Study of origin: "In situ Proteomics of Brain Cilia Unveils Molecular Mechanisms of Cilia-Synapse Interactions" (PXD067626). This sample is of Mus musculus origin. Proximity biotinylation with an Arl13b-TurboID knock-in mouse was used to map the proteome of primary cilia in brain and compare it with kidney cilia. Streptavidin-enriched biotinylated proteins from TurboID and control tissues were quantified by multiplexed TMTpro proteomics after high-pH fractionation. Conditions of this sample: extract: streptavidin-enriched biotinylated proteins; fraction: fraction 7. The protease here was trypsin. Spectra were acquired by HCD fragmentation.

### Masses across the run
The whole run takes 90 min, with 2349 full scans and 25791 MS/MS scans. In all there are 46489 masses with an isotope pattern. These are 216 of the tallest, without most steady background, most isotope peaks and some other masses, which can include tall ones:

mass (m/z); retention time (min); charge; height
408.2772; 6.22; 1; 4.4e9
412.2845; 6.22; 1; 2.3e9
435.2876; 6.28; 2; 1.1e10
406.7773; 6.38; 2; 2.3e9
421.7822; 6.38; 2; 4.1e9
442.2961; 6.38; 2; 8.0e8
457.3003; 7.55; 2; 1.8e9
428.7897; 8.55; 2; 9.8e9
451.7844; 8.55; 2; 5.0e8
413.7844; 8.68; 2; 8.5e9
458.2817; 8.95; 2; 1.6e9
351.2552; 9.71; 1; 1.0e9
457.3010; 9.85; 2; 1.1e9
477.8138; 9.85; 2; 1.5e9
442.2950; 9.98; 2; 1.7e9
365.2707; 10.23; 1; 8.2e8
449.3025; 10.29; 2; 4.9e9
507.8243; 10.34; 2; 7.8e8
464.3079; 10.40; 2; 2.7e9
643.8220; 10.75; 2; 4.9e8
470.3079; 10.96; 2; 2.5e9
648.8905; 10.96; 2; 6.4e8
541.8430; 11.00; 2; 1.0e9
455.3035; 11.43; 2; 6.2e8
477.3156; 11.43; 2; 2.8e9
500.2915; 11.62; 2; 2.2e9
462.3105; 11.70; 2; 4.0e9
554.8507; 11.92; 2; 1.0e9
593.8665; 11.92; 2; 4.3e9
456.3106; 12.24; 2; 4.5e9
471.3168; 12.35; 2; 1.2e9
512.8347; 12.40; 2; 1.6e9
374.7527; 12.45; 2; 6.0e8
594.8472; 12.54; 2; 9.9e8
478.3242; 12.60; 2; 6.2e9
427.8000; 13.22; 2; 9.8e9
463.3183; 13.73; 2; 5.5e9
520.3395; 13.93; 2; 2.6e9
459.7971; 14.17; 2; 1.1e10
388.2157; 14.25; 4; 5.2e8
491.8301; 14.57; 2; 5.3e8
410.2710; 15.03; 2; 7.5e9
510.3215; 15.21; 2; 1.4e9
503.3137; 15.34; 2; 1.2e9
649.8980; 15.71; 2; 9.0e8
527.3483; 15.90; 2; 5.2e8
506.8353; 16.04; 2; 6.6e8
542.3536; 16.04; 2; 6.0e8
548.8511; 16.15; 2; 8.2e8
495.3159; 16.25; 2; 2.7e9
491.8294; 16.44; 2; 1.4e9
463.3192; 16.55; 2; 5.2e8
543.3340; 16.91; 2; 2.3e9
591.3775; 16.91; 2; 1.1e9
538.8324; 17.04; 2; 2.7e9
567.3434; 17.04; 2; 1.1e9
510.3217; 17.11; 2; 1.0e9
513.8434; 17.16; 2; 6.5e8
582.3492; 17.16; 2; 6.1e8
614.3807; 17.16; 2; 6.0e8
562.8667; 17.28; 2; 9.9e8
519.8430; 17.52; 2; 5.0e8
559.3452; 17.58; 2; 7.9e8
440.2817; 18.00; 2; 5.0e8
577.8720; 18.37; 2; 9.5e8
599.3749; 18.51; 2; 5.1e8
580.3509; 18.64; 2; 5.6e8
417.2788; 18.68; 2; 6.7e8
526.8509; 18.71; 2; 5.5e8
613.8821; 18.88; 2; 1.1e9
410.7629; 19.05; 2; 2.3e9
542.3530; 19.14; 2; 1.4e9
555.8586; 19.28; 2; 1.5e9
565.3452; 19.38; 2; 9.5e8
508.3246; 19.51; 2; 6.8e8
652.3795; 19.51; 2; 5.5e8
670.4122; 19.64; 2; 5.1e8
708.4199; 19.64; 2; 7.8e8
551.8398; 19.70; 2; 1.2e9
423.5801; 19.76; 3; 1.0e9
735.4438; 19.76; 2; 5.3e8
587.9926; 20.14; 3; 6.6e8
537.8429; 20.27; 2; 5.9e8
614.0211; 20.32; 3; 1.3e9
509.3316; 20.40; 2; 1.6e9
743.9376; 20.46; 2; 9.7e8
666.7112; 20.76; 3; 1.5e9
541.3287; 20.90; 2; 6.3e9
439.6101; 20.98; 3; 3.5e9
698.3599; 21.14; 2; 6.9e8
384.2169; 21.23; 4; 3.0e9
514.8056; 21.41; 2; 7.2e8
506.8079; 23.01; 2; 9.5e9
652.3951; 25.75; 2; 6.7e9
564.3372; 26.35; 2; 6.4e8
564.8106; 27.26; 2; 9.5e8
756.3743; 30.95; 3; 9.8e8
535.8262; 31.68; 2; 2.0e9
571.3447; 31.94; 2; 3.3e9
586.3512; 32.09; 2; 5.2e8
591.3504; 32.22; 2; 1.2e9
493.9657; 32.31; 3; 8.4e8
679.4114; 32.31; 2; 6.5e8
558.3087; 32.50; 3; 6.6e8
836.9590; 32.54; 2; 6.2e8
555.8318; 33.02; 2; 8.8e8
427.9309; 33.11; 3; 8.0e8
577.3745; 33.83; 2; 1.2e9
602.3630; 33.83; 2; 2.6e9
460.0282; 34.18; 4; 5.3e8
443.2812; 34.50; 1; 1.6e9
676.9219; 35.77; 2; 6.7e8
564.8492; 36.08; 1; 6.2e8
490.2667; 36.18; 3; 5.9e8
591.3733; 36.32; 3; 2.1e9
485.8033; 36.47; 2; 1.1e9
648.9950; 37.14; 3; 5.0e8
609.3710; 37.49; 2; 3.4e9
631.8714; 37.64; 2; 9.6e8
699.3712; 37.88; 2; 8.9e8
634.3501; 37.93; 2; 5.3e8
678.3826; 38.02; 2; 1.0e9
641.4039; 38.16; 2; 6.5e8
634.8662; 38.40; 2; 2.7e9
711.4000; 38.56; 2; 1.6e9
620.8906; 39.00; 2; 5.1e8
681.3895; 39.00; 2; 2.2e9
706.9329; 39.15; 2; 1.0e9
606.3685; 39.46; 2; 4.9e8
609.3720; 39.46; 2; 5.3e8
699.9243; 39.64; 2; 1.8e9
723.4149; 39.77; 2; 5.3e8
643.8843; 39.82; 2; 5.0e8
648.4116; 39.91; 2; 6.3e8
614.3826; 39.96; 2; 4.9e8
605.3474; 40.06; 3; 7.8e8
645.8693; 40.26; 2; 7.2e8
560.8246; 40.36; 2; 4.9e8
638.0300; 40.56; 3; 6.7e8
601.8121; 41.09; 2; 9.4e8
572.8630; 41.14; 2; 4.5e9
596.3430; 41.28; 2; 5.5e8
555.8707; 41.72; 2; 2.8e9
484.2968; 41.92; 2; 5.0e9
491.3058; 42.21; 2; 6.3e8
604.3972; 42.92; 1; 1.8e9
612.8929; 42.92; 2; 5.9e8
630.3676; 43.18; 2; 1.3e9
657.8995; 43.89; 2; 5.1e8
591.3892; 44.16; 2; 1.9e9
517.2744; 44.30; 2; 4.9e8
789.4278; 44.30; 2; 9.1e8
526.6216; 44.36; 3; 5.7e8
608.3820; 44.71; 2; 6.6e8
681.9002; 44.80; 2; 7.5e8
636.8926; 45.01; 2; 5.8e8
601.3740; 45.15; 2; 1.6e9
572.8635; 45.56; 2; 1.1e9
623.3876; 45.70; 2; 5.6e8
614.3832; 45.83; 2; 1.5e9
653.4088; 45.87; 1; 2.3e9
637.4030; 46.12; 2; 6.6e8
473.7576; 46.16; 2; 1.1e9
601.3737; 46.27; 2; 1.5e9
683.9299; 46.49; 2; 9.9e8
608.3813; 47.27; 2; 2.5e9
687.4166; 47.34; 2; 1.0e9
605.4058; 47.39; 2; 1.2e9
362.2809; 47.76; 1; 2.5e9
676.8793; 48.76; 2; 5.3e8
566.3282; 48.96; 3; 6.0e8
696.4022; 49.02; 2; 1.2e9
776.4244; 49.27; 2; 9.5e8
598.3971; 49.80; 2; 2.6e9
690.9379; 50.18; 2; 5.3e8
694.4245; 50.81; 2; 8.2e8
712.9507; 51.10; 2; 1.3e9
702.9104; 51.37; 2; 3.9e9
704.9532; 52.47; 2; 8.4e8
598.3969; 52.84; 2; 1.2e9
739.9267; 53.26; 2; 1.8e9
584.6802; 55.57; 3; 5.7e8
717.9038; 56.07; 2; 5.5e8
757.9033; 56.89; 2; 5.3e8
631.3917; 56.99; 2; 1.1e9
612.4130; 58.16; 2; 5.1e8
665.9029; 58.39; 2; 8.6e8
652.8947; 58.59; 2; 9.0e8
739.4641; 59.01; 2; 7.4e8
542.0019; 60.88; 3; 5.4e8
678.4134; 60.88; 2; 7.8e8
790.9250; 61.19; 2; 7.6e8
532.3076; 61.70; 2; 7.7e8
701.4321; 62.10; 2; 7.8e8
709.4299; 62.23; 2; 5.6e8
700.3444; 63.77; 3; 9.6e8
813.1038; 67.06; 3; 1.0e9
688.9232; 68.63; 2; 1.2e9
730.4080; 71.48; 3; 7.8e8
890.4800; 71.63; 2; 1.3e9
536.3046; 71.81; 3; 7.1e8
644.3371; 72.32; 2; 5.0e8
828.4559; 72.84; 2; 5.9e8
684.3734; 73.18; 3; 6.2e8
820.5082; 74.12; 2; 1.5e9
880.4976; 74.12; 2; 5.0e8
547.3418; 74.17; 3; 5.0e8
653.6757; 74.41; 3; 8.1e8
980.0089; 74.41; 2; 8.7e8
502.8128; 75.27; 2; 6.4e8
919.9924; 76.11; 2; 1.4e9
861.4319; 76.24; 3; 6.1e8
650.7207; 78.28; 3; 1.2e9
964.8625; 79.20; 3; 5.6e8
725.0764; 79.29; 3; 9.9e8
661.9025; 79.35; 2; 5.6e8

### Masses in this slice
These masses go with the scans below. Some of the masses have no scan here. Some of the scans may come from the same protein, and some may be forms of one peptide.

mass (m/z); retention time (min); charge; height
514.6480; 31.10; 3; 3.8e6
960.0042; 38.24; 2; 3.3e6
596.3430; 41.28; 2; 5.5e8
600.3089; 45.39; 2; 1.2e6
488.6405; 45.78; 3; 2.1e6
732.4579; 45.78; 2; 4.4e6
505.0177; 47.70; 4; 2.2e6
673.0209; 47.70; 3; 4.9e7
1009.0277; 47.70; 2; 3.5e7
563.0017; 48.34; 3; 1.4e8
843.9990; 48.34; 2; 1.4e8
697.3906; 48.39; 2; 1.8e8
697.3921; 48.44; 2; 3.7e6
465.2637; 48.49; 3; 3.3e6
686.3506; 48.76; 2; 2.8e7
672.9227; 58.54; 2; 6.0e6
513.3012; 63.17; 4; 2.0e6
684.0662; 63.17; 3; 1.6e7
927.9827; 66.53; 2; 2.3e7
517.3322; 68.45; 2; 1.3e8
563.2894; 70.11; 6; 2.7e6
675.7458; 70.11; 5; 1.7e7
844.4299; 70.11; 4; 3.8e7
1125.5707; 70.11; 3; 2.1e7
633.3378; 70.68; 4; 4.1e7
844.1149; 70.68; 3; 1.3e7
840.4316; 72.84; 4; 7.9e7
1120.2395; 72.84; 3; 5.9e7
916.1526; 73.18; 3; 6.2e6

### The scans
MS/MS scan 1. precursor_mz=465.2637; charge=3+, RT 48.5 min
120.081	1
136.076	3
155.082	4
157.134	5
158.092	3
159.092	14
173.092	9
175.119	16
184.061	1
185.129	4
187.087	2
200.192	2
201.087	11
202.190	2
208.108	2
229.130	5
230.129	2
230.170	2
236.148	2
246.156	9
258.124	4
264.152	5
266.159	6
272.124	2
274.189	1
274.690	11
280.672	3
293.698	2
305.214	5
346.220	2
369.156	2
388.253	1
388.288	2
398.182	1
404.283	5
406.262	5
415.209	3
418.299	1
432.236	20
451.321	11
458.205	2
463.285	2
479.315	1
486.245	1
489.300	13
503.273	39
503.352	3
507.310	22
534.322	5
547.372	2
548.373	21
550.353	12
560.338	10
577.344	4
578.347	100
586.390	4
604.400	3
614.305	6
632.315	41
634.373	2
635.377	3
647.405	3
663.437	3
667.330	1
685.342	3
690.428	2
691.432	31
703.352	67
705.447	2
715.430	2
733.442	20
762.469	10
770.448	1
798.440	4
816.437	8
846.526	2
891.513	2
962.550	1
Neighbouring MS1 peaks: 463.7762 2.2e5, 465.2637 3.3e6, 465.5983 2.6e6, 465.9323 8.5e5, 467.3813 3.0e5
Possible sequences: {"(tmtpro)-TTAIAEAWAR": "near certain, 99%"}
From: Tubulin alpha-1A chain (Tuba1a, P68369) (or a close relative)
Peak labels:
b3	578.347
y6	703.352
y5	632.315
y4	503.273
b4	691.432
b2	507.310
y3	432.236
y1	175.119
imm. W	159.092
b2-H2O	489.300
a3	550.353
int(AE)	201.087
b3-H2O	560.338
b5	762.469
y2	246.156
int(TA)	173.092
y7	816.437
y5-H2O	614.305
b1	406.262
y2-NH3	229.130
int(AI-CO)	157.134
intact tag	305.214
int(AW)	258.124
int(TA-H2O)	155.082
int(AI)	185.129
y3-NH3	415.209
a4	663.437
y1-NH3	158.092
y6-H2O	685.342
int(AEA)	272.124
b6	891.513
int(AW-CO)	230.129
y3-NH3++	208.108
int(AEAW)	458.205
a2	479.315
y4-NH3	486.245
b7	962.550

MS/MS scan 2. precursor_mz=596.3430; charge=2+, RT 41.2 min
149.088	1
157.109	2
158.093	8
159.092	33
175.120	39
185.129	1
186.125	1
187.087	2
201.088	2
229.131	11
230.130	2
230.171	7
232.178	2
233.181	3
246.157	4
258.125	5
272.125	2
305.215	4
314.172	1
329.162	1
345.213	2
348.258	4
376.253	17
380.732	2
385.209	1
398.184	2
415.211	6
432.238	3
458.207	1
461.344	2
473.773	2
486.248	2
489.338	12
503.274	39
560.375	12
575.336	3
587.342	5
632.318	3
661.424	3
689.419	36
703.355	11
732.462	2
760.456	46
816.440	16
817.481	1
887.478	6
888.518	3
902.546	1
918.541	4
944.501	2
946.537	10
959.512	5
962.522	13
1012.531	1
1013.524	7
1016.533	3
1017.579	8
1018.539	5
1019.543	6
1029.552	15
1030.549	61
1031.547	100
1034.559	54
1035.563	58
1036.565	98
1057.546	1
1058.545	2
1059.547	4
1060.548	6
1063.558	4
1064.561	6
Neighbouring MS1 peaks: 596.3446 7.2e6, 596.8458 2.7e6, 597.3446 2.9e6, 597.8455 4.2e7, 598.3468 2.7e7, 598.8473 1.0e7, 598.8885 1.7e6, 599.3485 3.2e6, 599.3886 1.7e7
Against scan 1, this peptide measures about 202.10 Da lighter. Shared peaks include scan 1's y1, y2, y3, y4, y5, y6 and y7. Moved by the same mass: that scan's b3 to 376.253 (b1 here), b4 to 489.338 (b2 here), b5 to 560.375 (b3 here), b6 to 689.419 (b4 here), b7 to 760.456 (b5 here).
Possible sequences: {"(tmtpro)-AIAEAWAR": "near certain, 99%"}
From: Tubulin alpha-1A chain (Tuba1a, P68369) (or a close relative)
Peak labels:
b5	760.456
y1	175.120
y4	503.274
b4	689.419
imm. W	159.092
b1	376.253
y7	816.440
b2	489.338
b3	560.375
y6	703.355
y2-NH3	229.131
b6	946.537
b7	1017.579
y1-NH3	158.093
y3-NH3	415.211
prec-H2O++	587.342
a1	348.258
y2	246.157
a6	918.541
intact tag	305.215
a4	661.424
y3	432.238
y5	632.318
y4-NH3	486.248
y1-H2O	157.109
a5	732.462
a2	461.344
int(AEA)	272.125
int(AEAW)	458.207
int(IAE)	314.172
int(IAEA)	385.209
int(AWA)	329.162

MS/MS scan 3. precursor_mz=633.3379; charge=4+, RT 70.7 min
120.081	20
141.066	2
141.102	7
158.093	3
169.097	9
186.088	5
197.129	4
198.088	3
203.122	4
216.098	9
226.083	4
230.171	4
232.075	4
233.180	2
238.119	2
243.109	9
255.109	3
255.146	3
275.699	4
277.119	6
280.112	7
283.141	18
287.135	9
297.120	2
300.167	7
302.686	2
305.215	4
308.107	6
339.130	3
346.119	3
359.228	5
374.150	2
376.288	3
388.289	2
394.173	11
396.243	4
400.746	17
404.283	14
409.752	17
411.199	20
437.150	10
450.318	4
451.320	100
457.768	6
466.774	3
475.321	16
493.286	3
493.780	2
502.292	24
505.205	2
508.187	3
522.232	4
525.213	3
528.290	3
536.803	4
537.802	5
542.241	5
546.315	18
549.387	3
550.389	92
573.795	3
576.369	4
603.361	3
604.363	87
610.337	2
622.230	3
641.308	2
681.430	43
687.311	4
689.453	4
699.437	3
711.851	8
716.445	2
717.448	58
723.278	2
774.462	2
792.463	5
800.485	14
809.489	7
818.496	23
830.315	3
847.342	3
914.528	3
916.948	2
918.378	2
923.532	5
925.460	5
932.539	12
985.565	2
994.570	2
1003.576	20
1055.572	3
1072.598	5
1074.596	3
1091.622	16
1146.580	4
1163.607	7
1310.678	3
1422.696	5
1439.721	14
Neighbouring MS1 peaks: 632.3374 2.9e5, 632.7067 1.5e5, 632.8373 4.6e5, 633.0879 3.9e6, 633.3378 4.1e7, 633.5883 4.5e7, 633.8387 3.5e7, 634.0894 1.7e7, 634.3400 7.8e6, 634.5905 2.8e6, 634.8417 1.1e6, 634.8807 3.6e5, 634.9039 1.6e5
Possible sequences: {"(tmtpro)-VAEITNAC(cam)FEPANQMVK(tmtpro)": "near certain, 99%"}
From: Tubulin alpha-1A chain (Tuba1a, P68369) (or a close relative)
Peak labels:
y1	451.320
y2	550.389
b3	604.363
b4	717.448
y3	681.430
b5	818.496
b7	1003.576
int(PANQ)	411.199
imm. F	120.081
int(PAN)	283.141
y7++	546.315
y7	1091.622
b2	475.321
b5-H2O	800.485
b1	404.283
b10	1439.721
b6	932.539
int(C(cam)FE)	437.150
int(TN)	216.098
int(NQ)	243.109
int(TNA)	287.135
int(PA)	169.097
int(PA-CO)	141.102
y4	809.489
int(C(cam)F-CO)	280.112
b8	1163.607
int(FE)	277.119
int(C(cam)F)	308.107
y5	923.532
y7-NH3++	537.802
y4-NH3	792.463
int(NA)	186.088
int(PANQM)	542.241
b10-NH3	1422.696
b8-NH3	1146.580
intact tag	305.215
int(AC(cam))	232.075
a3	576.369
a4	689.453
y2++	275.699
int(NAC(cam))	346.119
int(AC(cam)FE)	508.187
y7-NH3	1074.596
int(NA-CO)	158.093
b9	1310.678
a1	376.288
int(TN-H2O)	198.088
b6-H2O	914.528
b4-H2O	699.437
int(PANQMV)	641.308
b7-H2O	985.565
int(NQM)	374.150
y6	994.570

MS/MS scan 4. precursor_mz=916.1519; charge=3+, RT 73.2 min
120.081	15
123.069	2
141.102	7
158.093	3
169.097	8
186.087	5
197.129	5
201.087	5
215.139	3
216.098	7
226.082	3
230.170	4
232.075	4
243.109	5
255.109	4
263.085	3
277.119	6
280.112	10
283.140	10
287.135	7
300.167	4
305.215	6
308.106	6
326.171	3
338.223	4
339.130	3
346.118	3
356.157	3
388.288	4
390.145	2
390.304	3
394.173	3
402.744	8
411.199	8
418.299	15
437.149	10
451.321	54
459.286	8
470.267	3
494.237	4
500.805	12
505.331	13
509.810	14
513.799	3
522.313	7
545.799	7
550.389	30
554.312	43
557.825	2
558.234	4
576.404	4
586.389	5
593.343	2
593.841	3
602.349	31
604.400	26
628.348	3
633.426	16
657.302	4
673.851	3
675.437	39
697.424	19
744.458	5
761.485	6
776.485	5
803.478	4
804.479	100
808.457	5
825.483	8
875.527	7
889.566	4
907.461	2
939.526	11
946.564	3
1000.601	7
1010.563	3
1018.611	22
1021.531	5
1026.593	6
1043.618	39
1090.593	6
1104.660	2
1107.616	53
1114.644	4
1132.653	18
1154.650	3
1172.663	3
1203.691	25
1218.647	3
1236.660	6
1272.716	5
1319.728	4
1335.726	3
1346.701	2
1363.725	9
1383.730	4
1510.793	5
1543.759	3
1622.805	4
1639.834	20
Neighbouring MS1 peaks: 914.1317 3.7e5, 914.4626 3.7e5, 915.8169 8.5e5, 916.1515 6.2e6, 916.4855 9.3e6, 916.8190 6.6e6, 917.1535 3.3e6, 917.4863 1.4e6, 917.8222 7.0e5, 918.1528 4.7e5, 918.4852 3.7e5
Possible sequences: {"(tmtpro)-LSVAEITNAC(cam)FEPANQM(ox)VK(tmtpro)": "near certain, 99%"}
From: Tubulin alpha-1A chain (Tuba1a, P68369) (or a close relative)
Peak labels:
b5	804.479
y1	451.321
y7	1107.616
y7++	554.312
b4	675.437
y7-CH4SO	1043.618
y2	550.389
b3	604.400
b9	1203.691
b7	1018.611
b12	1639.834
y3	697.424
b8	1132.653
y3-CH4SO	633.426
b1	418.299
imm. F	120.081
b2	505.331
y5	939.526
int(C(cam)F-CO)	280.112
int(PAN)	283.140
int(C(cam)FE)	437.149
b10	1363.725
y4	825.483
int(PA)	169.097
int(PANQ)	411.199
y7-CH4SO++	522.313
int(TNA)	287.135
int(TN)	216.098
y7-NH3++	545.799
b7-H2O	1000.601
int(PA-CO)	141.102
y5-CH4SO	875.527
int(C(cam)F)	308.106
y7-NH3	1090.593
intact tag	305.215
y8	1236.660
y4-CH4SO	761.485
int(FE)	277.119
int(NQ)	243.109
b3-H2O	586.389
a5	776.485
b11	1510.793
int(NA)	186.087
int(IT-H2O)	197.129
int(AE)	201.087
y4-NH3	808.457
int(PANQM(ox))	558.234
b12-NH3	1622.805
y9	1383.730
b8-H2O	1114.644
a3	576.404
int(AC(cam))	232.075
y9-CH4SO	1319.728
int(PANQM(ox)V)	657.302
y8-CH4SO	1172.663
y6	1010.563
a1	390.304
y10	1543.759
y8-H2O	1218.647
int(NA-CO)	158.093
y6-CH4SO	946.564
int(NAC(cam))	346.118
y5++	470.267
a10	1335.726
int(IT)	215.139
int(NQM(ox))	390.145
a8	1104.660
b10-NH3	1346.701

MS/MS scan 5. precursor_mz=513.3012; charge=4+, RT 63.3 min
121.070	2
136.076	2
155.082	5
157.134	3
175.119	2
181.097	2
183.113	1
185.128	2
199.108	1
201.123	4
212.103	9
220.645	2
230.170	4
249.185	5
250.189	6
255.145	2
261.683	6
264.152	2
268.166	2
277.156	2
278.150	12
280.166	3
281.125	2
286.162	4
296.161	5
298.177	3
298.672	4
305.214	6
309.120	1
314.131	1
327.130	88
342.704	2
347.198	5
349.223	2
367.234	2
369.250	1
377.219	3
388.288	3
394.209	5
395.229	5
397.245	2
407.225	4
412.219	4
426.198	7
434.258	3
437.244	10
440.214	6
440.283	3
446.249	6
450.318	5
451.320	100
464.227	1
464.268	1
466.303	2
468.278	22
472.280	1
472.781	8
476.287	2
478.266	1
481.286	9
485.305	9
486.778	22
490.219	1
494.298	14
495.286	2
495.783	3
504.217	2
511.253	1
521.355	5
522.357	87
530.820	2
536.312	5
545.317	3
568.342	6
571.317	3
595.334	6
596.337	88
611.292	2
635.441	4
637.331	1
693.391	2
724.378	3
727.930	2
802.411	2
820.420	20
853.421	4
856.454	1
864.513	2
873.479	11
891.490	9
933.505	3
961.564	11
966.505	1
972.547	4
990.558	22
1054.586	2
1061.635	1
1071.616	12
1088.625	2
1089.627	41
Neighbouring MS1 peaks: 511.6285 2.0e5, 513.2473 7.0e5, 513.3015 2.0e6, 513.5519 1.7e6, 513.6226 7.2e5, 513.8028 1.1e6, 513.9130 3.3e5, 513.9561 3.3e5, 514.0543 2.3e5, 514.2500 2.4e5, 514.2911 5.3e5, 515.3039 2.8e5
Possible sequences: {"(tmtpro)-YQPPTVVPGGDLAK(tmtpro)": "near certain, 99%"}
From: Tubulin alpha-1A chain (Tuba1a, P68369) (or a close relative)
Peak labels:
y1	451.320
b2	596.337
int(PGGD)	327.130
y2	522.357
b7	1089.627
b6	990.558
b1	468.278
int(PPTVV)	494.298
b7-H2O	1071.616
int(PPT-H2O)	278.150
y7	961.564
b5-H2O	873.479
int(PGG)	212.103
y7++	481.286
b5	891.490
y2++	261.683
int(PGGDL)	440.214
intact tag	305.214
a2	568.342
int(PG)	155.082
int(PPT)	296.161
int(PPTV)	395.229
int(TV)	201.123
y3	635.441
b6-H2O	972.547
int(LA-CO)	157.134
int(PTV)	298.177
int(PTV-H2O)	280.166
a1	440.283
y6	864.513
int(LA)	185.128
y12++	727.930
int(PT-H2O)	181.097
int(PTVV)	397.245
b3	693.391
imm. Y	136.076
y8++	530.820
int(TV-H2O)	183.113
y7-H2O++	472.280
int(PT)	199.108
int(PGGDLA)	511.253
a7	1061.635

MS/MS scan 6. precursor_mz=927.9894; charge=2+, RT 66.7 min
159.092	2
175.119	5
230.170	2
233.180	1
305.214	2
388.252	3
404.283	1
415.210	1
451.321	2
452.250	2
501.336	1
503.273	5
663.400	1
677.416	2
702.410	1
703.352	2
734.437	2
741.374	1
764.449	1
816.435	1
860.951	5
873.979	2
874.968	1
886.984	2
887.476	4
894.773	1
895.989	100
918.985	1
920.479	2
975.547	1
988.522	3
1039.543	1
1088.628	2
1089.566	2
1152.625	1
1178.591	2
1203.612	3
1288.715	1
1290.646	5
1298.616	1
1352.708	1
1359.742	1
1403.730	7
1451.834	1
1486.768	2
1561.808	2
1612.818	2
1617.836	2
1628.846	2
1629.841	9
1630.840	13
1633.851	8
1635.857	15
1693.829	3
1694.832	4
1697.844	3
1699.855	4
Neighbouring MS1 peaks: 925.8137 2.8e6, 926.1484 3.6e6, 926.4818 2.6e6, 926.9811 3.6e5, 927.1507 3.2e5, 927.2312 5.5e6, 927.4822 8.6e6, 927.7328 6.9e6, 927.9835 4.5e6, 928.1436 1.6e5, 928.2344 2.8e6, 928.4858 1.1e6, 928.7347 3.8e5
Relative to scan 1, this peptide measures about 461.19 Da heavier. Recurring here: that scan's y1, y4, y6 and y7. Shifted by that mass: scan 1's b3 to 1039.543 (b7 here), b4 to 1152.625 (b8 here), b6 to 1352.708 (b10 here).
Possible sequences: {"(tmtpro)-M(ox)LSNTTAIAEAWAR": "near certain, 99%"}
From: Tubulin alpha-1A chain (Tuba1a, P68369) (or a close relative)
Peak labels:
prec-CH4SO++	895.989
y13	1403.730
y12	1290.646
y4	503.273
y1	175.119
y8	887.476
y11	1203.612
y9	988.522
b1	452.250
intact tag	305.214
imm. W	159.092
y6	703.352
b8-CH4SO	1088.628
y10	1089.566
b7-CH4SO	975.547
b10-CH4SO	1288.715
prec-H2O++	918.985
y7	816.435
b7	1039.543
b2-CH4SO	501.336
b8	1152.625
b4-CH4SO	702.410
b10	1352.708
y3-NH3	415.210
b11-CH4SO	1359.742

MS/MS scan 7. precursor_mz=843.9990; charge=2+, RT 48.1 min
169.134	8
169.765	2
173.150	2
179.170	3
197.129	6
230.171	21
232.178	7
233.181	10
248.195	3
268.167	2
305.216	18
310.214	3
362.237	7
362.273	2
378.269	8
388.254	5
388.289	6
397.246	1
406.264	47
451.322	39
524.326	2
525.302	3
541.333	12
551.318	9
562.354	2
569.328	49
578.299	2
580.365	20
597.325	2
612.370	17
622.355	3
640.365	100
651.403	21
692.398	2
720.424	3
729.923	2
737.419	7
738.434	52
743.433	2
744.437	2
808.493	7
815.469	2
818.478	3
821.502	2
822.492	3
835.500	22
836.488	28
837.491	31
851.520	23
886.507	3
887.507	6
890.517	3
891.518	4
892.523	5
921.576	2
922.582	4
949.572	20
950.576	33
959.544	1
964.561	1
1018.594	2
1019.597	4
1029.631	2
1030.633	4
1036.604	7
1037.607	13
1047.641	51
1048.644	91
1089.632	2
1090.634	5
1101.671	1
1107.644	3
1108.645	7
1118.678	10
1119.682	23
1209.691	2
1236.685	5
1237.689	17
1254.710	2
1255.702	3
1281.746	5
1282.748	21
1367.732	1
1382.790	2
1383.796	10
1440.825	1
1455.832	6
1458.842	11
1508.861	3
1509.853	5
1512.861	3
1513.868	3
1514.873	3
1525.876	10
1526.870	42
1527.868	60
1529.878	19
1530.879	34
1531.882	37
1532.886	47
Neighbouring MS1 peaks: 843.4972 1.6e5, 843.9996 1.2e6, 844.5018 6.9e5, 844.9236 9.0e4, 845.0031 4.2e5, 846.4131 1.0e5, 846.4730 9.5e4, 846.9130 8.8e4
Possible sequences: {"(tmtpro)-TYAPVISAEK(tmtpro)": "near certain, 99%"}
From: Tubulin alpha-1A chain (Tuba1a, P68369) (or a close relative)
Peak labels:
b3	640.365
y4	738.434
y7	1047.641
b2	569.328
b1	406.264
y1	451.322
b5	836.488
y5	851.520
y3	651.403
y2	580.365
b6	949.572
intact tag	305.216
a3	612.370
a2	541.333
y8	1118.678
b2-H2O	551.318
a1	378.269
int(PV-CO)	169.134
a5	808.493
b7	1036.604
b4	737.419
int(PV)	197.129
b9	1236.685
y9	1281.746
b3-H2O	622.355
y4-H2O	720.424
b8	1107.644
b5-H2O	818.478
int(PVI)	310.214
int(PVISAE)	597.325
a6	921.576
y2-H2O	562.354
y7-H2O	1029.631
b8-H2O	1089.632
b7-H2O	1018.594
int(APV)	268.167
y7++	524.326
int(PVIS)	397.246

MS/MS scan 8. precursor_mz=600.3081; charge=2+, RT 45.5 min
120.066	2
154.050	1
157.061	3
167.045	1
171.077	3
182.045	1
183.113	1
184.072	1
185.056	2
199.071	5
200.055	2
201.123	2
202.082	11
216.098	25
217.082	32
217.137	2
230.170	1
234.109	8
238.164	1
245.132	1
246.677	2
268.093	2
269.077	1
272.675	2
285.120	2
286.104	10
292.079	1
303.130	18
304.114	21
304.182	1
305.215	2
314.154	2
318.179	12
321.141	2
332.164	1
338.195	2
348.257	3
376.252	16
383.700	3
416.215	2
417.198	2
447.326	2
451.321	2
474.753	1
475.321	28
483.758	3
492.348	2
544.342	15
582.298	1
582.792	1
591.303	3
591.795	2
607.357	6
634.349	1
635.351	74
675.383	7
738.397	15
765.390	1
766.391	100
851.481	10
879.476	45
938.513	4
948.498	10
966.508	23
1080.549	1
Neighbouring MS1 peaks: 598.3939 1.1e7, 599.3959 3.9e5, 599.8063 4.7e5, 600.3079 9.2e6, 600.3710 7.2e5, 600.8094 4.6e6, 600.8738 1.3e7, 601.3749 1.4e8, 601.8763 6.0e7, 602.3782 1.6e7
Possible sequences: {"(tmtpro)-AVC(cam)MLSNT": "near certain, 99%"}
From: Tubulin alpha-1A chain (Tuba1a, P68369) (or a close relative)
Peak labels:
b4	766.391
b3	635.351
b5	879.476
y2-NH3	217.082
b2	475.321
y2-H2O	216.098
b6	966.508
y3-NH3	304.114
y3-H2O	303.130
b1	376.252
a4	738.397
int(SN)	202.082
b6-H2O	948.498
a5	851.481
y2	234.109
a3	607.357
a6	938.513
prec-H2O++	591.303
a1	348.257
int(LS)	201.123
y3	321.141
a2	447.326
int(ML-CO)	217.137
int(MLS-H2O)	314.154
y1	120.066
prec-NH3++	591.795
intact tag	305.215
y4-H2O	416.215
y4-NH3	417.198
int(MLS)	332.164
int(C(cam)M)	292.079
int(SN-H2O)	184.072
int(LS-H2O)	183.113
b7	1080.549
int(ML)	245.132

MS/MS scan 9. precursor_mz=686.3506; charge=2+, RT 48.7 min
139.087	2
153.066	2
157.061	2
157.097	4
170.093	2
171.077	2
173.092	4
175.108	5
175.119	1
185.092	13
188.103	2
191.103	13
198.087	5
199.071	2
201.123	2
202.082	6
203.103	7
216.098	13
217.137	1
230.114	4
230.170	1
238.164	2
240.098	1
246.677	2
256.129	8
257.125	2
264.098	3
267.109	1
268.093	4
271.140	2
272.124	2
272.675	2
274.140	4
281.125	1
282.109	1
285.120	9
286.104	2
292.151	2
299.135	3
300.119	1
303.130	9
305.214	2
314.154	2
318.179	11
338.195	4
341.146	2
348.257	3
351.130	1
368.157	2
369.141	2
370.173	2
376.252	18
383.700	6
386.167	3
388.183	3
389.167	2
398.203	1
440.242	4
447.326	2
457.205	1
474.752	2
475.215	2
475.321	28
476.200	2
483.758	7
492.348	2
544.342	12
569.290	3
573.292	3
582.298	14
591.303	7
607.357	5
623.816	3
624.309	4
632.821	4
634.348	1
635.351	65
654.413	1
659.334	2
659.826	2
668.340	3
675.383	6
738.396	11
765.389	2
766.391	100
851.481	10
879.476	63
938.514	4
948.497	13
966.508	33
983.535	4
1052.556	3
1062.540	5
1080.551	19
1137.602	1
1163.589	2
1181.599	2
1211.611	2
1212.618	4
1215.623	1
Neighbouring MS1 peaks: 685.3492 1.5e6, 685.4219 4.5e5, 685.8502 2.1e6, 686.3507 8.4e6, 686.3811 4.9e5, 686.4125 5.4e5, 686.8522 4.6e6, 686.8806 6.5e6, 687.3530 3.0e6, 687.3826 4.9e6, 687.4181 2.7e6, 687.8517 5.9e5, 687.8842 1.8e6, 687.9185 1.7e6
Compared with scan 8, the neutral mass is about 172.09 Da heavier. The peaks in common include that scan's b1, b2, b3, b4, b5, b6 and b7. Moved by the same mass: scan 8's y1 to 292.151 (y3 here).
Possible sequences: {"(tmtpro)-AVC(cam)MLSNTTA": "near certain, 99%"}
From: Tubulin alpha-1A chain (Tuba1a, P68369) (or a close relative)
Peak labels:
b4	766.391
b3	635.351
b5	879.476
b6	966.508
b2	475.321
b7	1080.551
b1	376.252
int(TT-H2O)	185.092
int(NT)	216.098
y2	191.103
b6-H2O	948.497
a4	738.396
a5	851.481
int(SNT-H2O)	285.120
int(SNT)	303.130
int(TT)	203.103
int(SN)	202.082
int(NT-H2O)	198.087
a3	607.357
int(TT-CO)	175.108
b7-H2O	1062.540
a6	938.514
y2-H2O	173.092
y3-H2O	274.140
y4-H2O	388.183
a1	348.257
a7	1052.556
b8	1181.599
y4-NH3	389.167
a2	447.326
int(NT-CO)	188.103
y5-H2O	475.215
intact tag	305.214
int(LS)	201.123
y3	292.151
b8-H2O	1163.589
y5-NH3	476.200

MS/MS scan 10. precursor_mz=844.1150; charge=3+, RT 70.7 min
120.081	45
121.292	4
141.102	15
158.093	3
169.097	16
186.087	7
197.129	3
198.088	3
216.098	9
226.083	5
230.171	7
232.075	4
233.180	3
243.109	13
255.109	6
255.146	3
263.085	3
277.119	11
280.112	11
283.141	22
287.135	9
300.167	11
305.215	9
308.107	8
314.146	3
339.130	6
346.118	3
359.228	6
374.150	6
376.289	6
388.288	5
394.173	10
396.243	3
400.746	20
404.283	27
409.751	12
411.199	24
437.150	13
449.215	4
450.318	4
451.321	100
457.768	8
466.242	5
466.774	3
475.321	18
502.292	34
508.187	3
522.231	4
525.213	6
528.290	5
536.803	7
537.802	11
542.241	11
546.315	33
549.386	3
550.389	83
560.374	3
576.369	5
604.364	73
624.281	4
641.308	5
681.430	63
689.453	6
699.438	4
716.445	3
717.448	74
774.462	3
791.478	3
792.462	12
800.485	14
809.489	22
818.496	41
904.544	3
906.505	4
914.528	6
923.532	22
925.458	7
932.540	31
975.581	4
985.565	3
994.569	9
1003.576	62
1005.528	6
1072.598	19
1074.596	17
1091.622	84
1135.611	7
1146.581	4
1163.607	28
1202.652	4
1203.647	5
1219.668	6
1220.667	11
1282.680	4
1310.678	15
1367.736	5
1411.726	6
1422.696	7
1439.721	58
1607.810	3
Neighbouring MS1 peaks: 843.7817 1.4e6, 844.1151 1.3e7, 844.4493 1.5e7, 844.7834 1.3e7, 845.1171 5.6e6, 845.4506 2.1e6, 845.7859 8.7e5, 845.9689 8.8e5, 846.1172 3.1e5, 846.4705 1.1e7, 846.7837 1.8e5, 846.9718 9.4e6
Same neutral mass as scan 3, at another charge and at about the same time. Recurring here: that scan's y1, y2, y3, y4, y5, y6, y7 and y7++.
Possible sequences: {"(tmtpro)-VAEITNAC(cam)FEPANQMVK(tmtpro)": "near certain, 99%"}
From: Tubulin alpha-1A chain (Tuba1a, P68369) (or a close relative)
Peak labels:
y1	451.321
y7	1091.622
y2	550.389
b4	717.448
b3	604.364
y3	681.430
b7	1003.576
b10	1439.721
imm. F	120.081
b5	818.496
y7++	546.315
b6	932.540
b8	1163.607
b1	404.283
int(PANQ)	411.199
y4	809.489
y5	923.532
int(PAN)	283.141
b2	475.321
y7-NH3	1074.596
int(PA)	169.097
b9	1310.678
int(PA-CO)	141.102
b5-H2O	800.485
int(C(cam)FE)	437.150
int(NQ)	243.109
y4-NH3	792.462
int(FE)	277.119
int(PANQM)	542.241
y8	1220.667
int(C(cam)F-CO)	280.112
y7-NH3++	537.802
int(TN)	216.098
y6	994.569
intact tag	305.215
int(TNA)	287.135
int(C(cam)F)	308.107
a8	1135.611
int(NA)	186.087
b10-NH3	1422.696
b6-H2O	914.528
int(NQM)	374.150
a10	1411.726
a1	376.289
a4	689.453
y8-NH3	1203.647
a3	576.369
y9	1367.736
int(PANQMV)	641.308
int(AC(cam))	232.075
b8-NH3	1146.581
y8-H2O	1202.652
a9	1282.680
y5-NH3	906.505
b4-H2O	699.438
a7	975.581
a6	904.544
y4-H2O	791.478
b7-H2O	985.565
int(TN-H2O)	198.088
int(NA-CO)	158.093
int(AC(cam)FE)	508.187
int(NAC(cam))	346.118
b12	1607.810
int(ANQ)	314.146

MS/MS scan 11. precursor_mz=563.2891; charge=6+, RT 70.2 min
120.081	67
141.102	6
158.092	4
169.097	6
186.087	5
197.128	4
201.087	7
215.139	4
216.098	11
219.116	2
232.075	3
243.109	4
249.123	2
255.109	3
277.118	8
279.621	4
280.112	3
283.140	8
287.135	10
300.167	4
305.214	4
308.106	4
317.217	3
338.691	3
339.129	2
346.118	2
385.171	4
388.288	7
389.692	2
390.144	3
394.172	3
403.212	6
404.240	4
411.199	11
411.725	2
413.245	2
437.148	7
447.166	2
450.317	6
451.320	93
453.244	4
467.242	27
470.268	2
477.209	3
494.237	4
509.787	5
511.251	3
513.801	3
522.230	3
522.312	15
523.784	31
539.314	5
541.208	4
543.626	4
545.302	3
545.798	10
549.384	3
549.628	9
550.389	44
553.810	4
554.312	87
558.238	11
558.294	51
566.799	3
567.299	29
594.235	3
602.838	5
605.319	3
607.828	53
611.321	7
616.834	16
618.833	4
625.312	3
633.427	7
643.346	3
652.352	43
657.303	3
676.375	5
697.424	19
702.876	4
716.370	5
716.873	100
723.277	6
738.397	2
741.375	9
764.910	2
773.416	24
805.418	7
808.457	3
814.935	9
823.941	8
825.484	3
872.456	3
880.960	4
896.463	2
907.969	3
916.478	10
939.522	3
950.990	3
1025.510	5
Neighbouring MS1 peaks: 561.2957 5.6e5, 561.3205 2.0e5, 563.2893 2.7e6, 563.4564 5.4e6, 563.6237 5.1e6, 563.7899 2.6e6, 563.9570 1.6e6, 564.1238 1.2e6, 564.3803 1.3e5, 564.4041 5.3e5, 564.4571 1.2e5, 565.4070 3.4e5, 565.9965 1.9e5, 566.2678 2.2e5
Relative to scan 4, this peptide measures about 628.26 Da heavier. The peaks in common include that scan's y1, y2, y3, y4, y5, y5++ and y7++.
Possible sequences: {"(tmtpro)-AYHEQLSVAEITNAC(cam)FEPANQM(ox)VK(tmtpro)": "near certain, 99%"}
From: Tubulin alpha-1A chain (Tuba1a, P68369) (or a close relative)
Peak labels:
b10++	716.873
y1	451.320
y7++	554.312
imm. F	120.081
b8-H2O++	607.828
b7-H2O++	558.294
y2	550.389
b9++	652.352
b6++	523.784
b7++	567.299
b5++	467.242
b11++	773.416
y3	697.424
b8++	616.834
y7-CH4SO++	522.312
int(TN)	216.098
int(PANQM(ox))	558.238
int(PANQ)	411.199
int(TNA)	287.135
b14++	916.478
y7-NH3++	545.798
b12-H2O++	814.935
int(FE)	277.118
b12++	823.941
int(PAN)	283.140
int(AE)	201.087
b4	805.418
y3-CH4SO	633.427
int(C(cam)FE)	437.148
int(PA)	169.097
int(PA-CO)	141.102
b4++	403.212
b3	676.375
int(NA)	186.087
b2	539.314
intact tag	305.214
int(NQ)	243.109
int(IT-H2O)	197.128
y8++	618.833
int(C(cam)F)	308.106
int(IT)	215.139
b13++	880.960
int(NA-CO)	158.092
b3++	338.691
int(C(cam)F-CO)	280.112
y4	825.484
int(AC(cam))	232.075
int(PANQM(ox)V)	657.303
b14-NH3++	907.969
b9-H2O++	643.346
y4-NH3	808.457
y5	939.522
int(NQM(ox))	390.144
b13-NH3++	872.456
y5++	470.268
y4++	413.245
int(TNAC(cam))	447.166
int(FE-CO)	249.123
int(NAC(cam))	346.118

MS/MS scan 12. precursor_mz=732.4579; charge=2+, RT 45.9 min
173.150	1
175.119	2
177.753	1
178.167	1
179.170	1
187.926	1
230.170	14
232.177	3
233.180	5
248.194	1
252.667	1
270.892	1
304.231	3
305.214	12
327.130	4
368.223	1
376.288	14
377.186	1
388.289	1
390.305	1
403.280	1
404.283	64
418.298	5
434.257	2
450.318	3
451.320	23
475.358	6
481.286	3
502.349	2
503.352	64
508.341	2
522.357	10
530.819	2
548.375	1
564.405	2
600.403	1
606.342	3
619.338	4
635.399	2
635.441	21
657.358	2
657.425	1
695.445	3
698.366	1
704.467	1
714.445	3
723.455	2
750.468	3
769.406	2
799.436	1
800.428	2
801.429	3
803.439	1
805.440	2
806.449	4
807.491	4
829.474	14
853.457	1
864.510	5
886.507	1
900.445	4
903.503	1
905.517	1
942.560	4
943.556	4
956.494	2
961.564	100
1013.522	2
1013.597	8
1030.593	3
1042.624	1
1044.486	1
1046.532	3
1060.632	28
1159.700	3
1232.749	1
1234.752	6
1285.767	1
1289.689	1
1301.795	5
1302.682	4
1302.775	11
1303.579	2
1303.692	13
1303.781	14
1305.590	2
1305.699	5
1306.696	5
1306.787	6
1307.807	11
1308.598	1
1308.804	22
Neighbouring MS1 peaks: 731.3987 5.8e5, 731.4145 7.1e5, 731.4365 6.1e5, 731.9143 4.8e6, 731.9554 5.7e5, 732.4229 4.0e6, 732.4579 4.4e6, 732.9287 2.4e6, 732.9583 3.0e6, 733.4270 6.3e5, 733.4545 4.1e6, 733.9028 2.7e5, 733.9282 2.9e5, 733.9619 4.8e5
Relative to scan 5, this peptide measures about 586.27 Da lighter. Shared peaks include scan 5's y1, y2, y3, y6, y7, y7++ and y8++. Shifted by that mass: that scan's b6 to 404.283 (b1 here), b7 to 503.352 (b2 here).
Possible sequences: {"(tmtpro)-VVPGGDLAK(tmtpro)": "near certain, 99%"}
From: Tubulin alpha-1A chain (Tuba1a, P68369) (or a close relative)
Peak labels:
y7	961.564
b2	503.352
b1	404.283
y8	1060.632
y1	451.320
y3	635.441
a1	376.288
b6	829.474
intact tag	305.214
y2	522.357
b8	1013.597
a2	475.358
y6	864.510
y5	807.491
int(PGGD)	327.130
y7-H2O	943.556
b7	942.560
y7++	481.286
b5	714.445
y4	750.468
y8++	530.819
prec-H2O++	723.455
b4	657.425
y8-H2O	1042.624
b3	600.403

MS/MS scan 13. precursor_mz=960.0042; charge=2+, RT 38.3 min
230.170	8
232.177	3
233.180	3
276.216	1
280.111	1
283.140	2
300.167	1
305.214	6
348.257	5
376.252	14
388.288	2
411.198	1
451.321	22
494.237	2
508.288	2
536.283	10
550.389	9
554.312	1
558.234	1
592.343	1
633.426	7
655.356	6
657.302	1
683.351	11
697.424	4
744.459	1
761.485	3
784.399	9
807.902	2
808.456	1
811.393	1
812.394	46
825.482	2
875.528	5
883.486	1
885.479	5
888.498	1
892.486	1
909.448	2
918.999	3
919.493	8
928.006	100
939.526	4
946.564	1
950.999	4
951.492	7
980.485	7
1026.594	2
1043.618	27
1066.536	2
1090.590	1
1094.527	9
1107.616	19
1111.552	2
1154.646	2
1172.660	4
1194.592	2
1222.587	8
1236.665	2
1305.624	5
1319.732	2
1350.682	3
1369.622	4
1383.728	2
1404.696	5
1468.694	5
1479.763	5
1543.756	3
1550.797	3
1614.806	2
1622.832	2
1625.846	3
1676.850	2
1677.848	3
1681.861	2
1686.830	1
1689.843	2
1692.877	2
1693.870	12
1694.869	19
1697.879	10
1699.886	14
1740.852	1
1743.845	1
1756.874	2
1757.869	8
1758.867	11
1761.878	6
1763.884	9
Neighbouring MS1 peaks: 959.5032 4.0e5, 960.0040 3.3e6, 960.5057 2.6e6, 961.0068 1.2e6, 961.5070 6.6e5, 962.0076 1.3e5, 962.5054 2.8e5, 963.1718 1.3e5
Against scan 4, the neutral mass is about 827.44 Da lighter. Recurring here: scan 4's y3, y4, y5, y7, y7++, y8, y9 and y10. Shifted by that mass: scan 4's b9 to 376.252 (b1 here), b10 to 536.283 (b2 here), b11 to 683.351 (b3 here), b12 to 812.394 (b4 here).
Possible sequences: {"(tmtpro)-AC(cam)FEPANQM(ox)VK(tmtpro)": "near certain, 99%"}
From: Tubulin alpha-1A chain (Tuba1a, P68369) (or a close relative)
Peak labels:
prec-CH4SO++	928.006
b4	812.394
y7-CH4SO	1043.618
y1	451.321
y7	1107.616
b1	376.252
b3	683.351
b2	536.283
y2	550.389
b7	1094.527
a4	784.399
b8	1222.587
prec-NH3++	951.492
y3-CH4SO	633.426
b6	980.485
a3	655.356
intact tag	305.214
y10-CH4SO	1479.763
a1	348.257
b10-CH4SO	1404.696
b9-CH4SO	1305.624
b10	1468.694
y5-CH4SO	875.528
b9	1369.622
y3	697.424
prec-H2O++	950.999
y5	939.526
y8-CH4SO	1172.660
y4-CH4SO	761.485
y10	1543.756
y9-CH4SO	1319.732
b5	909.448
y8	1236.665
a2	508.288
y4	825.482
a7	1066.536
int(PAN)	283.140
a8	1194.592
y9	1383.728
y6-CH4SO	946.564
y7-NH3	1090.590
int(PANQ)	411.198
y4-NH3	808.456
int(PANQM(ox))	558.234
y7++	554.312
int(PANQM(ox)V)	657.302

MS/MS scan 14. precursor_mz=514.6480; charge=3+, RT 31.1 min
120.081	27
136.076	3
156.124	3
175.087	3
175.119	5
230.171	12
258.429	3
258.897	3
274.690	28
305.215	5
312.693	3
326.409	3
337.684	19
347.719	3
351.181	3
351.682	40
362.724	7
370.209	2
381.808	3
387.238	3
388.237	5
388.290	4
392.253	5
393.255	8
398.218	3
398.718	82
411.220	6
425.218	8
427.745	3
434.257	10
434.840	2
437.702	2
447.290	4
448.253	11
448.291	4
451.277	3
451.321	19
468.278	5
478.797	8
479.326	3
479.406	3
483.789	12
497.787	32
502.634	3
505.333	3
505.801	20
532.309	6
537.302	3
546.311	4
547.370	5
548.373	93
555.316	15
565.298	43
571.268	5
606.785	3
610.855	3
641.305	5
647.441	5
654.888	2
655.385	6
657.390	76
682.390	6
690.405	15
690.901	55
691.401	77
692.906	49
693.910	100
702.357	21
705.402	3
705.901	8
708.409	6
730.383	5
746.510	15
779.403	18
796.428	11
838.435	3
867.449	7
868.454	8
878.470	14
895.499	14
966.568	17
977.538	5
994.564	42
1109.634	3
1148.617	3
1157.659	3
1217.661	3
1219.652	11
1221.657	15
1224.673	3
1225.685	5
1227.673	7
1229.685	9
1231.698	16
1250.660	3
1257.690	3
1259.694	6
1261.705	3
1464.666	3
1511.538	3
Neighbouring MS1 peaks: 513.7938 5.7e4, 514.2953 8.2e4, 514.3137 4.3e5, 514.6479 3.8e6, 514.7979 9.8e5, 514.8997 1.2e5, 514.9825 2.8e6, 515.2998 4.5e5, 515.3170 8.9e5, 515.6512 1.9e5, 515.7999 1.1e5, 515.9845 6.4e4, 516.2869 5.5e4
Possible sequences: {"(tmtpro)-YRGDVVPK(tmtpro)": "near certain, 99%"}
From: Tubulin alpha-1A chain (Tuba1a, P68369) (or a close relative)
Peak labels:
y2	548.373
b4++	398.718
b6	994.564
b6++	497.787
y2++	274.690
y1	451.321
b4-NH3	779.403
a6	966.568
y4	746.510
b5	895.499
b5-NH3	878.470
b4	796.428
b5++	448.253
b6-NH3	977.538
intact tag	305.215
b1	468.278
y3	647.441
b7++	546.311
b7-H2O++	537.302
b2++	312.693
imm. Y	136.076

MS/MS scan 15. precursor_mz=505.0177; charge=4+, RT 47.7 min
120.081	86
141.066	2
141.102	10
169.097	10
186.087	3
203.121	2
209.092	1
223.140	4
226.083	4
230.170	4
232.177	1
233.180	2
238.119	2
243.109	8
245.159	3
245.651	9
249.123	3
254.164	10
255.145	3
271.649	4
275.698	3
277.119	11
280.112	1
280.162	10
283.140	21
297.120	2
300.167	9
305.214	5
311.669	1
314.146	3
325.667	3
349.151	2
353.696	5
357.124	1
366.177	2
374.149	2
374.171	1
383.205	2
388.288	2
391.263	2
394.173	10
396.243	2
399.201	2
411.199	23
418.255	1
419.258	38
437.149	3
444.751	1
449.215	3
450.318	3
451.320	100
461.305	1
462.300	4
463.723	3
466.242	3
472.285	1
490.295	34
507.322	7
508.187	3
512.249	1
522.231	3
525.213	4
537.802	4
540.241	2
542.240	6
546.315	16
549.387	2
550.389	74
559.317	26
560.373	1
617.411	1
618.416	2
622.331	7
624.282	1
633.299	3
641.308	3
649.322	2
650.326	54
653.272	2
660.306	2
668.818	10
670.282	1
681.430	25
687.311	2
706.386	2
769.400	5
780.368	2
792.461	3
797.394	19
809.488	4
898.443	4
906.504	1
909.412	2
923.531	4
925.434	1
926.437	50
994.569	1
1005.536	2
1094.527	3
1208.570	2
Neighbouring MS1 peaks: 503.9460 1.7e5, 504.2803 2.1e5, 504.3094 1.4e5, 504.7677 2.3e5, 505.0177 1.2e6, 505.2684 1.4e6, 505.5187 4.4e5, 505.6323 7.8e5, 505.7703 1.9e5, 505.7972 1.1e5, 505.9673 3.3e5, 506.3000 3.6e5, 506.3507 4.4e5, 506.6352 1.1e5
Relative to scan 3, the neutral mass is about 513.28 Da lighter. The peaks in common include that scan's y1, y2, y2++, y3, y4, y5, y6 and y7++. Shifted by that mass: that scan's b6 to 419.258 (b1 here), b7 to 490.295 (b2 here), b8 to 650.326 (b3 here), b9 to 797.394 (b4 here), b10 to 926.437 (b5 here).
Possible sequences: {"(tmtpro)-NAC(cam)FEPANQMVK(tmtpro)": "near certain, 99%"}
From: Tubulin alpha-1A chain (Tuba1a, P68369) (or a close relative)
Peak labels:
y1	451.320
imm. F	120.081
y2	550.389
b3	650.326
b5	926.437
b1	419.258
b2	490.295
y3	681.430
int(PANQ)	411.199
int(PAN)	283.140
b4	797.394
y7++	546.315
int(FE)	277.119
int(PA)	169.097
int(PA-CO)	141.102
int(NQ)	243.109
a3	622.331
int(PANQM)	542.240
intact tag	305.214
a4	769.400
y4	809.488
a2	462.300
y7-NH3++	537.802
a5	898.443
y5	923.531
y4-NH3	792.461
b7	1094.527
int(FE-CO)	249.123
int(PANQMV)	641.308
b3-NH3	633.299
y2++	275.698
int(C(cam)FE)	437.149
int(AN)	186.087
int(AC(cam)FE)	508.187
int(ANQ)	314.146
int(NQM)	374.149
b5-NH3	909.412
b4-NH3	780.368
b8	1208.570
a1	391.263
b2-H2O	472.285
y6	994.569
int(FEP)	374.171
y5-NH3	906.504

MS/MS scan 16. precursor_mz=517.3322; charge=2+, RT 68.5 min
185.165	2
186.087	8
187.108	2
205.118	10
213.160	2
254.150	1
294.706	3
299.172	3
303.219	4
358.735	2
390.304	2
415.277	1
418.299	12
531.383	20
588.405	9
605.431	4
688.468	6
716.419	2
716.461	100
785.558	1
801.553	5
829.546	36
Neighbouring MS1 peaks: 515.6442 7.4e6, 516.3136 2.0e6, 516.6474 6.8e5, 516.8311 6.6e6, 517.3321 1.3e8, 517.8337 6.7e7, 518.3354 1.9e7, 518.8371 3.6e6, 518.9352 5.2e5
Possible sequences: {"(tmtpro)-LIGQIVS": "near certain, 98%"}
From: Tubulin alpha-1A chain (Tuba1a, P68369) (or a close relative)
Peak labels:
b4	716.461
b5	829.546
b2	531.383
b1	418.299
y2	205.118
b3	588.405
int(GQ)	186.087
a4	688.468
a5	801.553
int(IGQ)	299.172
int(IV-CO)	185.165
int(IV)	213.160
y2-H2O	187.108
a1	390.304

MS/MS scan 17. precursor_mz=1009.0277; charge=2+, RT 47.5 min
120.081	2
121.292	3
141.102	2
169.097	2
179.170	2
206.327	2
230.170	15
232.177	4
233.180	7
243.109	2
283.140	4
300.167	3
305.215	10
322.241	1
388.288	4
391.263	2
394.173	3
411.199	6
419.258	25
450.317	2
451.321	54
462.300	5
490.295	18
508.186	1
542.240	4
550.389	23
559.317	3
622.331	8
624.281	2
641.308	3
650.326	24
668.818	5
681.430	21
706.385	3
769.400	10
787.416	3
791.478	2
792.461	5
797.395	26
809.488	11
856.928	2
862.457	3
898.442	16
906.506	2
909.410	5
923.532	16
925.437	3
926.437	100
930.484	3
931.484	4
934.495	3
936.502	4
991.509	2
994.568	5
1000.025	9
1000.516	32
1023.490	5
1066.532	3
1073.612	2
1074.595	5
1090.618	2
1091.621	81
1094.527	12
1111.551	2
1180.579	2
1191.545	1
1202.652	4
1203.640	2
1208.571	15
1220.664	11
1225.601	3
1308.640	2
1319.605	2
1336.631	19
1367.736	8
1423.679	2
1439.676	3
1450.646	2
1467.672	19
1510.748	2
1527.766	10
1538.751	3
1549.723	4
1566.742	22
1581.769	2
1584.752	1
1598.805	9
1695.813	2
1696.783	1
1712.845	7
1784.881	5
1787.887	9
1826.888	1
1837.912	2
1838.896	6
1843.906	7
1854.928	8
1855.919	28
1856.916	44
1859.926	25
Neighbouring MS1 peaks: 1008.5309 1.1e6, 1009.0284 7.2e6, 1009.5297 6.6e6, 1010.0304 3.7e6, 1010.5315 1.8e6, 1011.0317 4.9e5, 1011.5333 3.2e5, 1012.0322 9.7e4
The same neutral mass as scan 15, at another charge and at about the same time. The peaks in common include that scan's b7, b8, y1, y2, y3, y4, y5 and y6.
Possible sequences: {"(tmtpro)-NAC(cam)FEPANQMVK(tmtpro)": "near certain, 99%"}
From: Tubulin alpha-1A chain (Tuba1a, P68369) (or a close relative)
Peak labels:
b5	926.437
y7	1091.621
y1	451.321
prec-NH3++	1000.516
b4	797.395
b1	419.258
b3	650.326
y2	550.389
b11	1566.742
y3	681.430
b9	1336.631
b10	1467.672
b2	490.295
y5	923.532
a5	898.442
b8	1208.571
b7	1094.527
y4	809.488
y8	1220.664
y10	1527.766
intact tag	305.215
a4	769.400
y11	1598.805
prec-H2O++	1000.025
a3	622.331
y9	1367.736
int(PANQ)	411.199
a2	462.300
y7-NH3	1074.595
b6	1023.490
b5-NH3	909.410
y4-NH3	792.461
y6	994.568
b11-NH3	1549.723
int(PANQM)	542.240
int(PAN)	283.140
y8-H2O	1202.652
int(PANQMV)	641.308
a7	1066.532
a10	1439.676
a11	1538.751
a1	391.263
b10-NH3	1450.646
b9-NH3	1319.605
a8	1180.579
y10-NH3	1510.748
y5-NH3	906.506
a9	1308.640
int(NQ)	243.109
y4-H2O	791.478
y11-NH3	1581.769
int(PA-CO)	141.102
imm. F	120.081
y8-NH3	1203.640
int(PA)	169.097
b8-NH3	1191.545
int(AC(cam)FE)	508.186

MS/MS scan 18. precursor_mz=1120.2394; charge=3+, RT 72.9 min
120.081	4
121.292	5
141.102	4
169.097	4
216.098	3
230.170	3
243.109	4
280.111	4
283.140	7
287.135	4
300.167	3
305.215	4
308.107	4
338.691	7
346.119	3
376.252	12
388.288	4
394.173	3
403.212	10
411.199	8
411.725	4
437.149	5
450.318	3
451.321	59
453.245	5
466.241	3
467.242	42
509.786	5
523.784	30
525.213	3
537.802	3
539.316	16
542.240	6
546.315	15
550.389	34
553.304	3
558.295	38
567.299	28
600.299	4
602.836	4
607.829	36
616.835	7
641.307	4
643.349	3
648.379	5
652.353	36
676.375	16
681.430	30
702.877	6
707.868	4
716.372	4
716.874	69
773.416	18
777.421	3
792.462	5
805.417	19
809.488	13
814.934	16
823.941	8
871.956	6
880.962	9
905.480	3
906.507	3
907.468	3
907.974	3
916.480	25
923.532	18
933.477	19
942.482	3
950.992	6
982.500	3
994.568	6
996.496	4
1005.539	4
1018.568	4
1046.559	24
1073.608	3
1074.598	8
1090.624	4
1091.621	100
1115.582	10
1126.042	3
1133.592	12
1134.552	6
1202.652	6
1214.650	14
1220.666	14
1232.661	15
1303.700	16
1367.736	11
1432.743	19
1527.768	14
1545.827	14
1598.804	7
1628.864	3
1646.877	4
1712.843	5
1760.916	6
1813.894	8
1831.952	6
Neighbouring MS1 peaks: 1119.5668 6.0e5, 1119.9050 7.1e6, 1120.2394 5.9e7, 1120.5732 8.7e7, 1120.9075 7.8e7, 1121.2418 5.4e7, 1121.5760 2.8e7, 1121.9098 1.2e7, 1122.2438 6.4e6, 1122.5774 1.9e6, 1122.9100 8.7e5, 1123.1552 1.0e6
Relative to scan 11, this peptide measures about 15.99 Da lighter. Shared peaks include scan 11's b9++, b10++, b11++, b12++, b13++, b14++, y1 and y2. Shifted by that mass, divided by the ion's charge: that scan's y3 to 681.430, y4 to 809.488, y5 to 923.532, y7++ to 546.315.
Possible sequences: {"(tmtpro)-AYHEQLSVAEITNAC(cam)FEPANQMVK(tmtpro)": "near certain, 99%"}
From: Tubulin alpha-1A chain (Tuba1a, P68369) (or a close relative)
Peak labels:
y7	1091.621
b10++	716.874
y1	451.321
b5++	467.242
b7-H2O++	558.295
b9++	652.353
b8-H2O++	607.829
y2	550.389
y3	681.430
b6++	523.784
b7++	567.299
b14++	916.480
b6	1046.559
b10	1432.743
b5	933.477
b4	805.417
y5	923.532
b11++	773.416
b9	1303.700
b3	676.375
b2	539.316
b12-H2O++	814.934
b8	1232.661
y7++	546.315
y8	1220.666
b8-H2O	1214.650
y10	1527.768
b11	1545.827
y4	809.488
b7	1133.592
b1	376.252
y9	1367.736
b4++	403.212
b7-H2O	1115.582
b13++	880.962
y7-NH3	1074.598
y13	1813.894
int(PANQ)	411.199
b12++	823.941
b8++	616.835
y11	1598.804
int(PAN)	283.140
b3++	338.691
y6	994.568
y8-H2O	1202.652
b13	1760.916
b17++	1134.552
b14	1831.952
int(PANQM)	542.240
b13-H2O++	871.956
a3	648.379
y4-NH3	792.462
y12	1712.843
int(C(cam)FE)	437.149
b15++	996.496
imm. F	120.081
int(PA-CO)	141.102
int(PANQMV)	641.307
int(PA)	169.097
int(TNA)	287.135
int(C(cam)F-CO)	280.111
intact tag	305.215
a6	1018.568
int(C(cam)F)	308.107
int(NQ)	243.109
b12	1646.877
b10-H2O++	707.868
b9-H2O++	643.349
b14-NH3++	907.974
int(NAC(cam))	346.119
a5	905.480
int(TN)	216.098
b17-NH3++	1126.042
a4	777.421
b12-H2O	1628.864
b14-H2O++	907.468
y5-NH3	906.507
y7-NH3++	537.802

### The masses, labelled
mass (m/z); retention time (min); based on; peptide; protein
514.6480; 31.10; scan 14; (tmtpro)-YRGDVVPK(tmtpro); Tuba1a (or a close relative)
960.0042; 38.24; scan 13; (tmtpro)-AC(cam)FEPANQM(ox)VK(tmtpro); Tuba1a (or a close relative)
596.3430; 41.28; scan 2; (tmtpro)-AIAEAWAR; Tuba1a (or a close relative)
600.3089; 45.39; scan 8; (tmtpro)-AVC(cam)MLSNT; Tuba1a (or a close relative)
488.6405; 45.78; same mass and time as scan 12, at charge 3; (tmtpro)-VVPGGDLAK(tmtpro); Tuba1a (or a close relative)
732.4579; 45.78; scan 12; (tmtpro)-VVPGGDLAK(tmtpro); Tuba1a (or a close relative)
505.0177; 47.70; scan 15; (tmtpro)-NAC(cam)FEPANQMVK(tmtpro); Tuba1a (or a close relative)
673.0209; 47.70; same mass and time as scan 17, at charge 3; (tmtpro)-NAC(cam)FEPANQMVK(tmtpro); Tuba1a (or a close relative)
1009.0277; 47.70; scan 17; (tmtpro)-NAC(cam)FEPANQMVK(tmtpro); Tuba1a (or a close relative)
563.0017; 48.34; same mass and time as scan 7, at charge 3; (tmtpro)-TYAPVISAEK(tmtpro); Tuba1a (or a close relative)
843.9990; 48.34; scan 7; (tmtpro)-TYAPVISAEK(tmtpro); Tuba1a (or a close relative)
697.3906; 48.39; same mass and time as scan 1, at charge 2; (tmtpro)-TTAIAEAWAR; Tuba1a (or a close relative)
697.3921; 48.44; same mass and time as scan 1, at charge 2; (tmtpro)-TTAIAEAWAR; Tuba1a (or a close relative)
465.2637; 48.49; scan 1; (tmtpro)-TTAIAEAWAR; Tuba1a (or a close relative)
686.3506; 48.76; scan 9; (tmtpro)-AVC(cam)MLSNTTA; Tuba1a (or a close relative)
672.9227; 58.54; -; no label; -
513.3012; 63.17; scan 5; (tmtpro)-YQPPTVVPGGDLAK(tmtpro); Tuba1a (or a close relative)
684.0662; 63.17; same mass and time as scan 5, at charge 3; (tmtpro)-YQPPTVVPGGDLAK(tmtpro); Tuba1a (or a close relative)
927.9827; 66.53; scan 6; (tmtpro)-M(ox)LSNTTAIAEAWAR; Tuba1a (or a close relative)
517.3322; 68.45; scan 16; (tmtpro)-LIGQIVS; Tuba1a (or a close relative)
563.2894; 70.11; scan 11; (tmtpro)-AYHEQLSVAEITNAC(cam)FEPANQM(ox)VK(tmtpro); Tuba1a (or a close relative)
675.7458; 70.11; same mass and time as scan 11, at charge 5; (tmtpro)-AYHEQLSVAEITNAC(cam)FEPANQM(ox)VK(tmtpro); Tuba1a (or a close relative)
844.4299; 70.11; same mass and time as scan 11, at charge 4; (tmtpro)-AYHEQLSVAEITNAC(cam)FEPANQM(ox)VK(tmtpro); Tuba1a (or a close relative)
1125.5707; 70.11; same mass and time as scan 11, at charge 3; (tmtpro)-AYHEQLSVAEITNAC(cam)FEPANQM(ox)VK(tmtpro); Tuba1a (or a close relative)
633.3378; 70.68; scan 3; (tmtpro)-VAEITNAC(cam)FEPANQMVK(tmtpro); Tuba1a (or a close relative)
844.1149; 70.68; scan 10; (tmtpro)-VAEITNAC(cam)FEPANQMVK(tmtpro); Tuba1a (or a close relative)
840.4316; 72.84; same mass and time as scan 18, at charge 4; (tmtpro)-AYHEQLSVAEITNAC(cam)FEPANQMVK(tmtpro); Tuba1a (or a close relative)
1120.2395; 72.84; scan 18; (tmtpro)-AYHEQLSVAEITNAC(cam)FEPANQMVK(tmtpro); Tuba1a (or a close relative)
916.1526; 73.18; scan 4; (tmtpro)-LSVAEITNAC(cam)FEPANQM(ox)VK(tmtpro); Tuba1a (or a close relative)

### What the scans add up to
- Scans 1, 2, 3, 4, 5, 6, 7, 8, 9, 10, 11, 12, 13, 14, 15, 16, 17 and 18: 15 peptides of Tubulin alpha-1A chain (Tuba1a, P68369). These scans cover residues 230-236, 271-304, 319-326, 357-370 and 374-390 of its 451 residues. Each could also come from a close relative.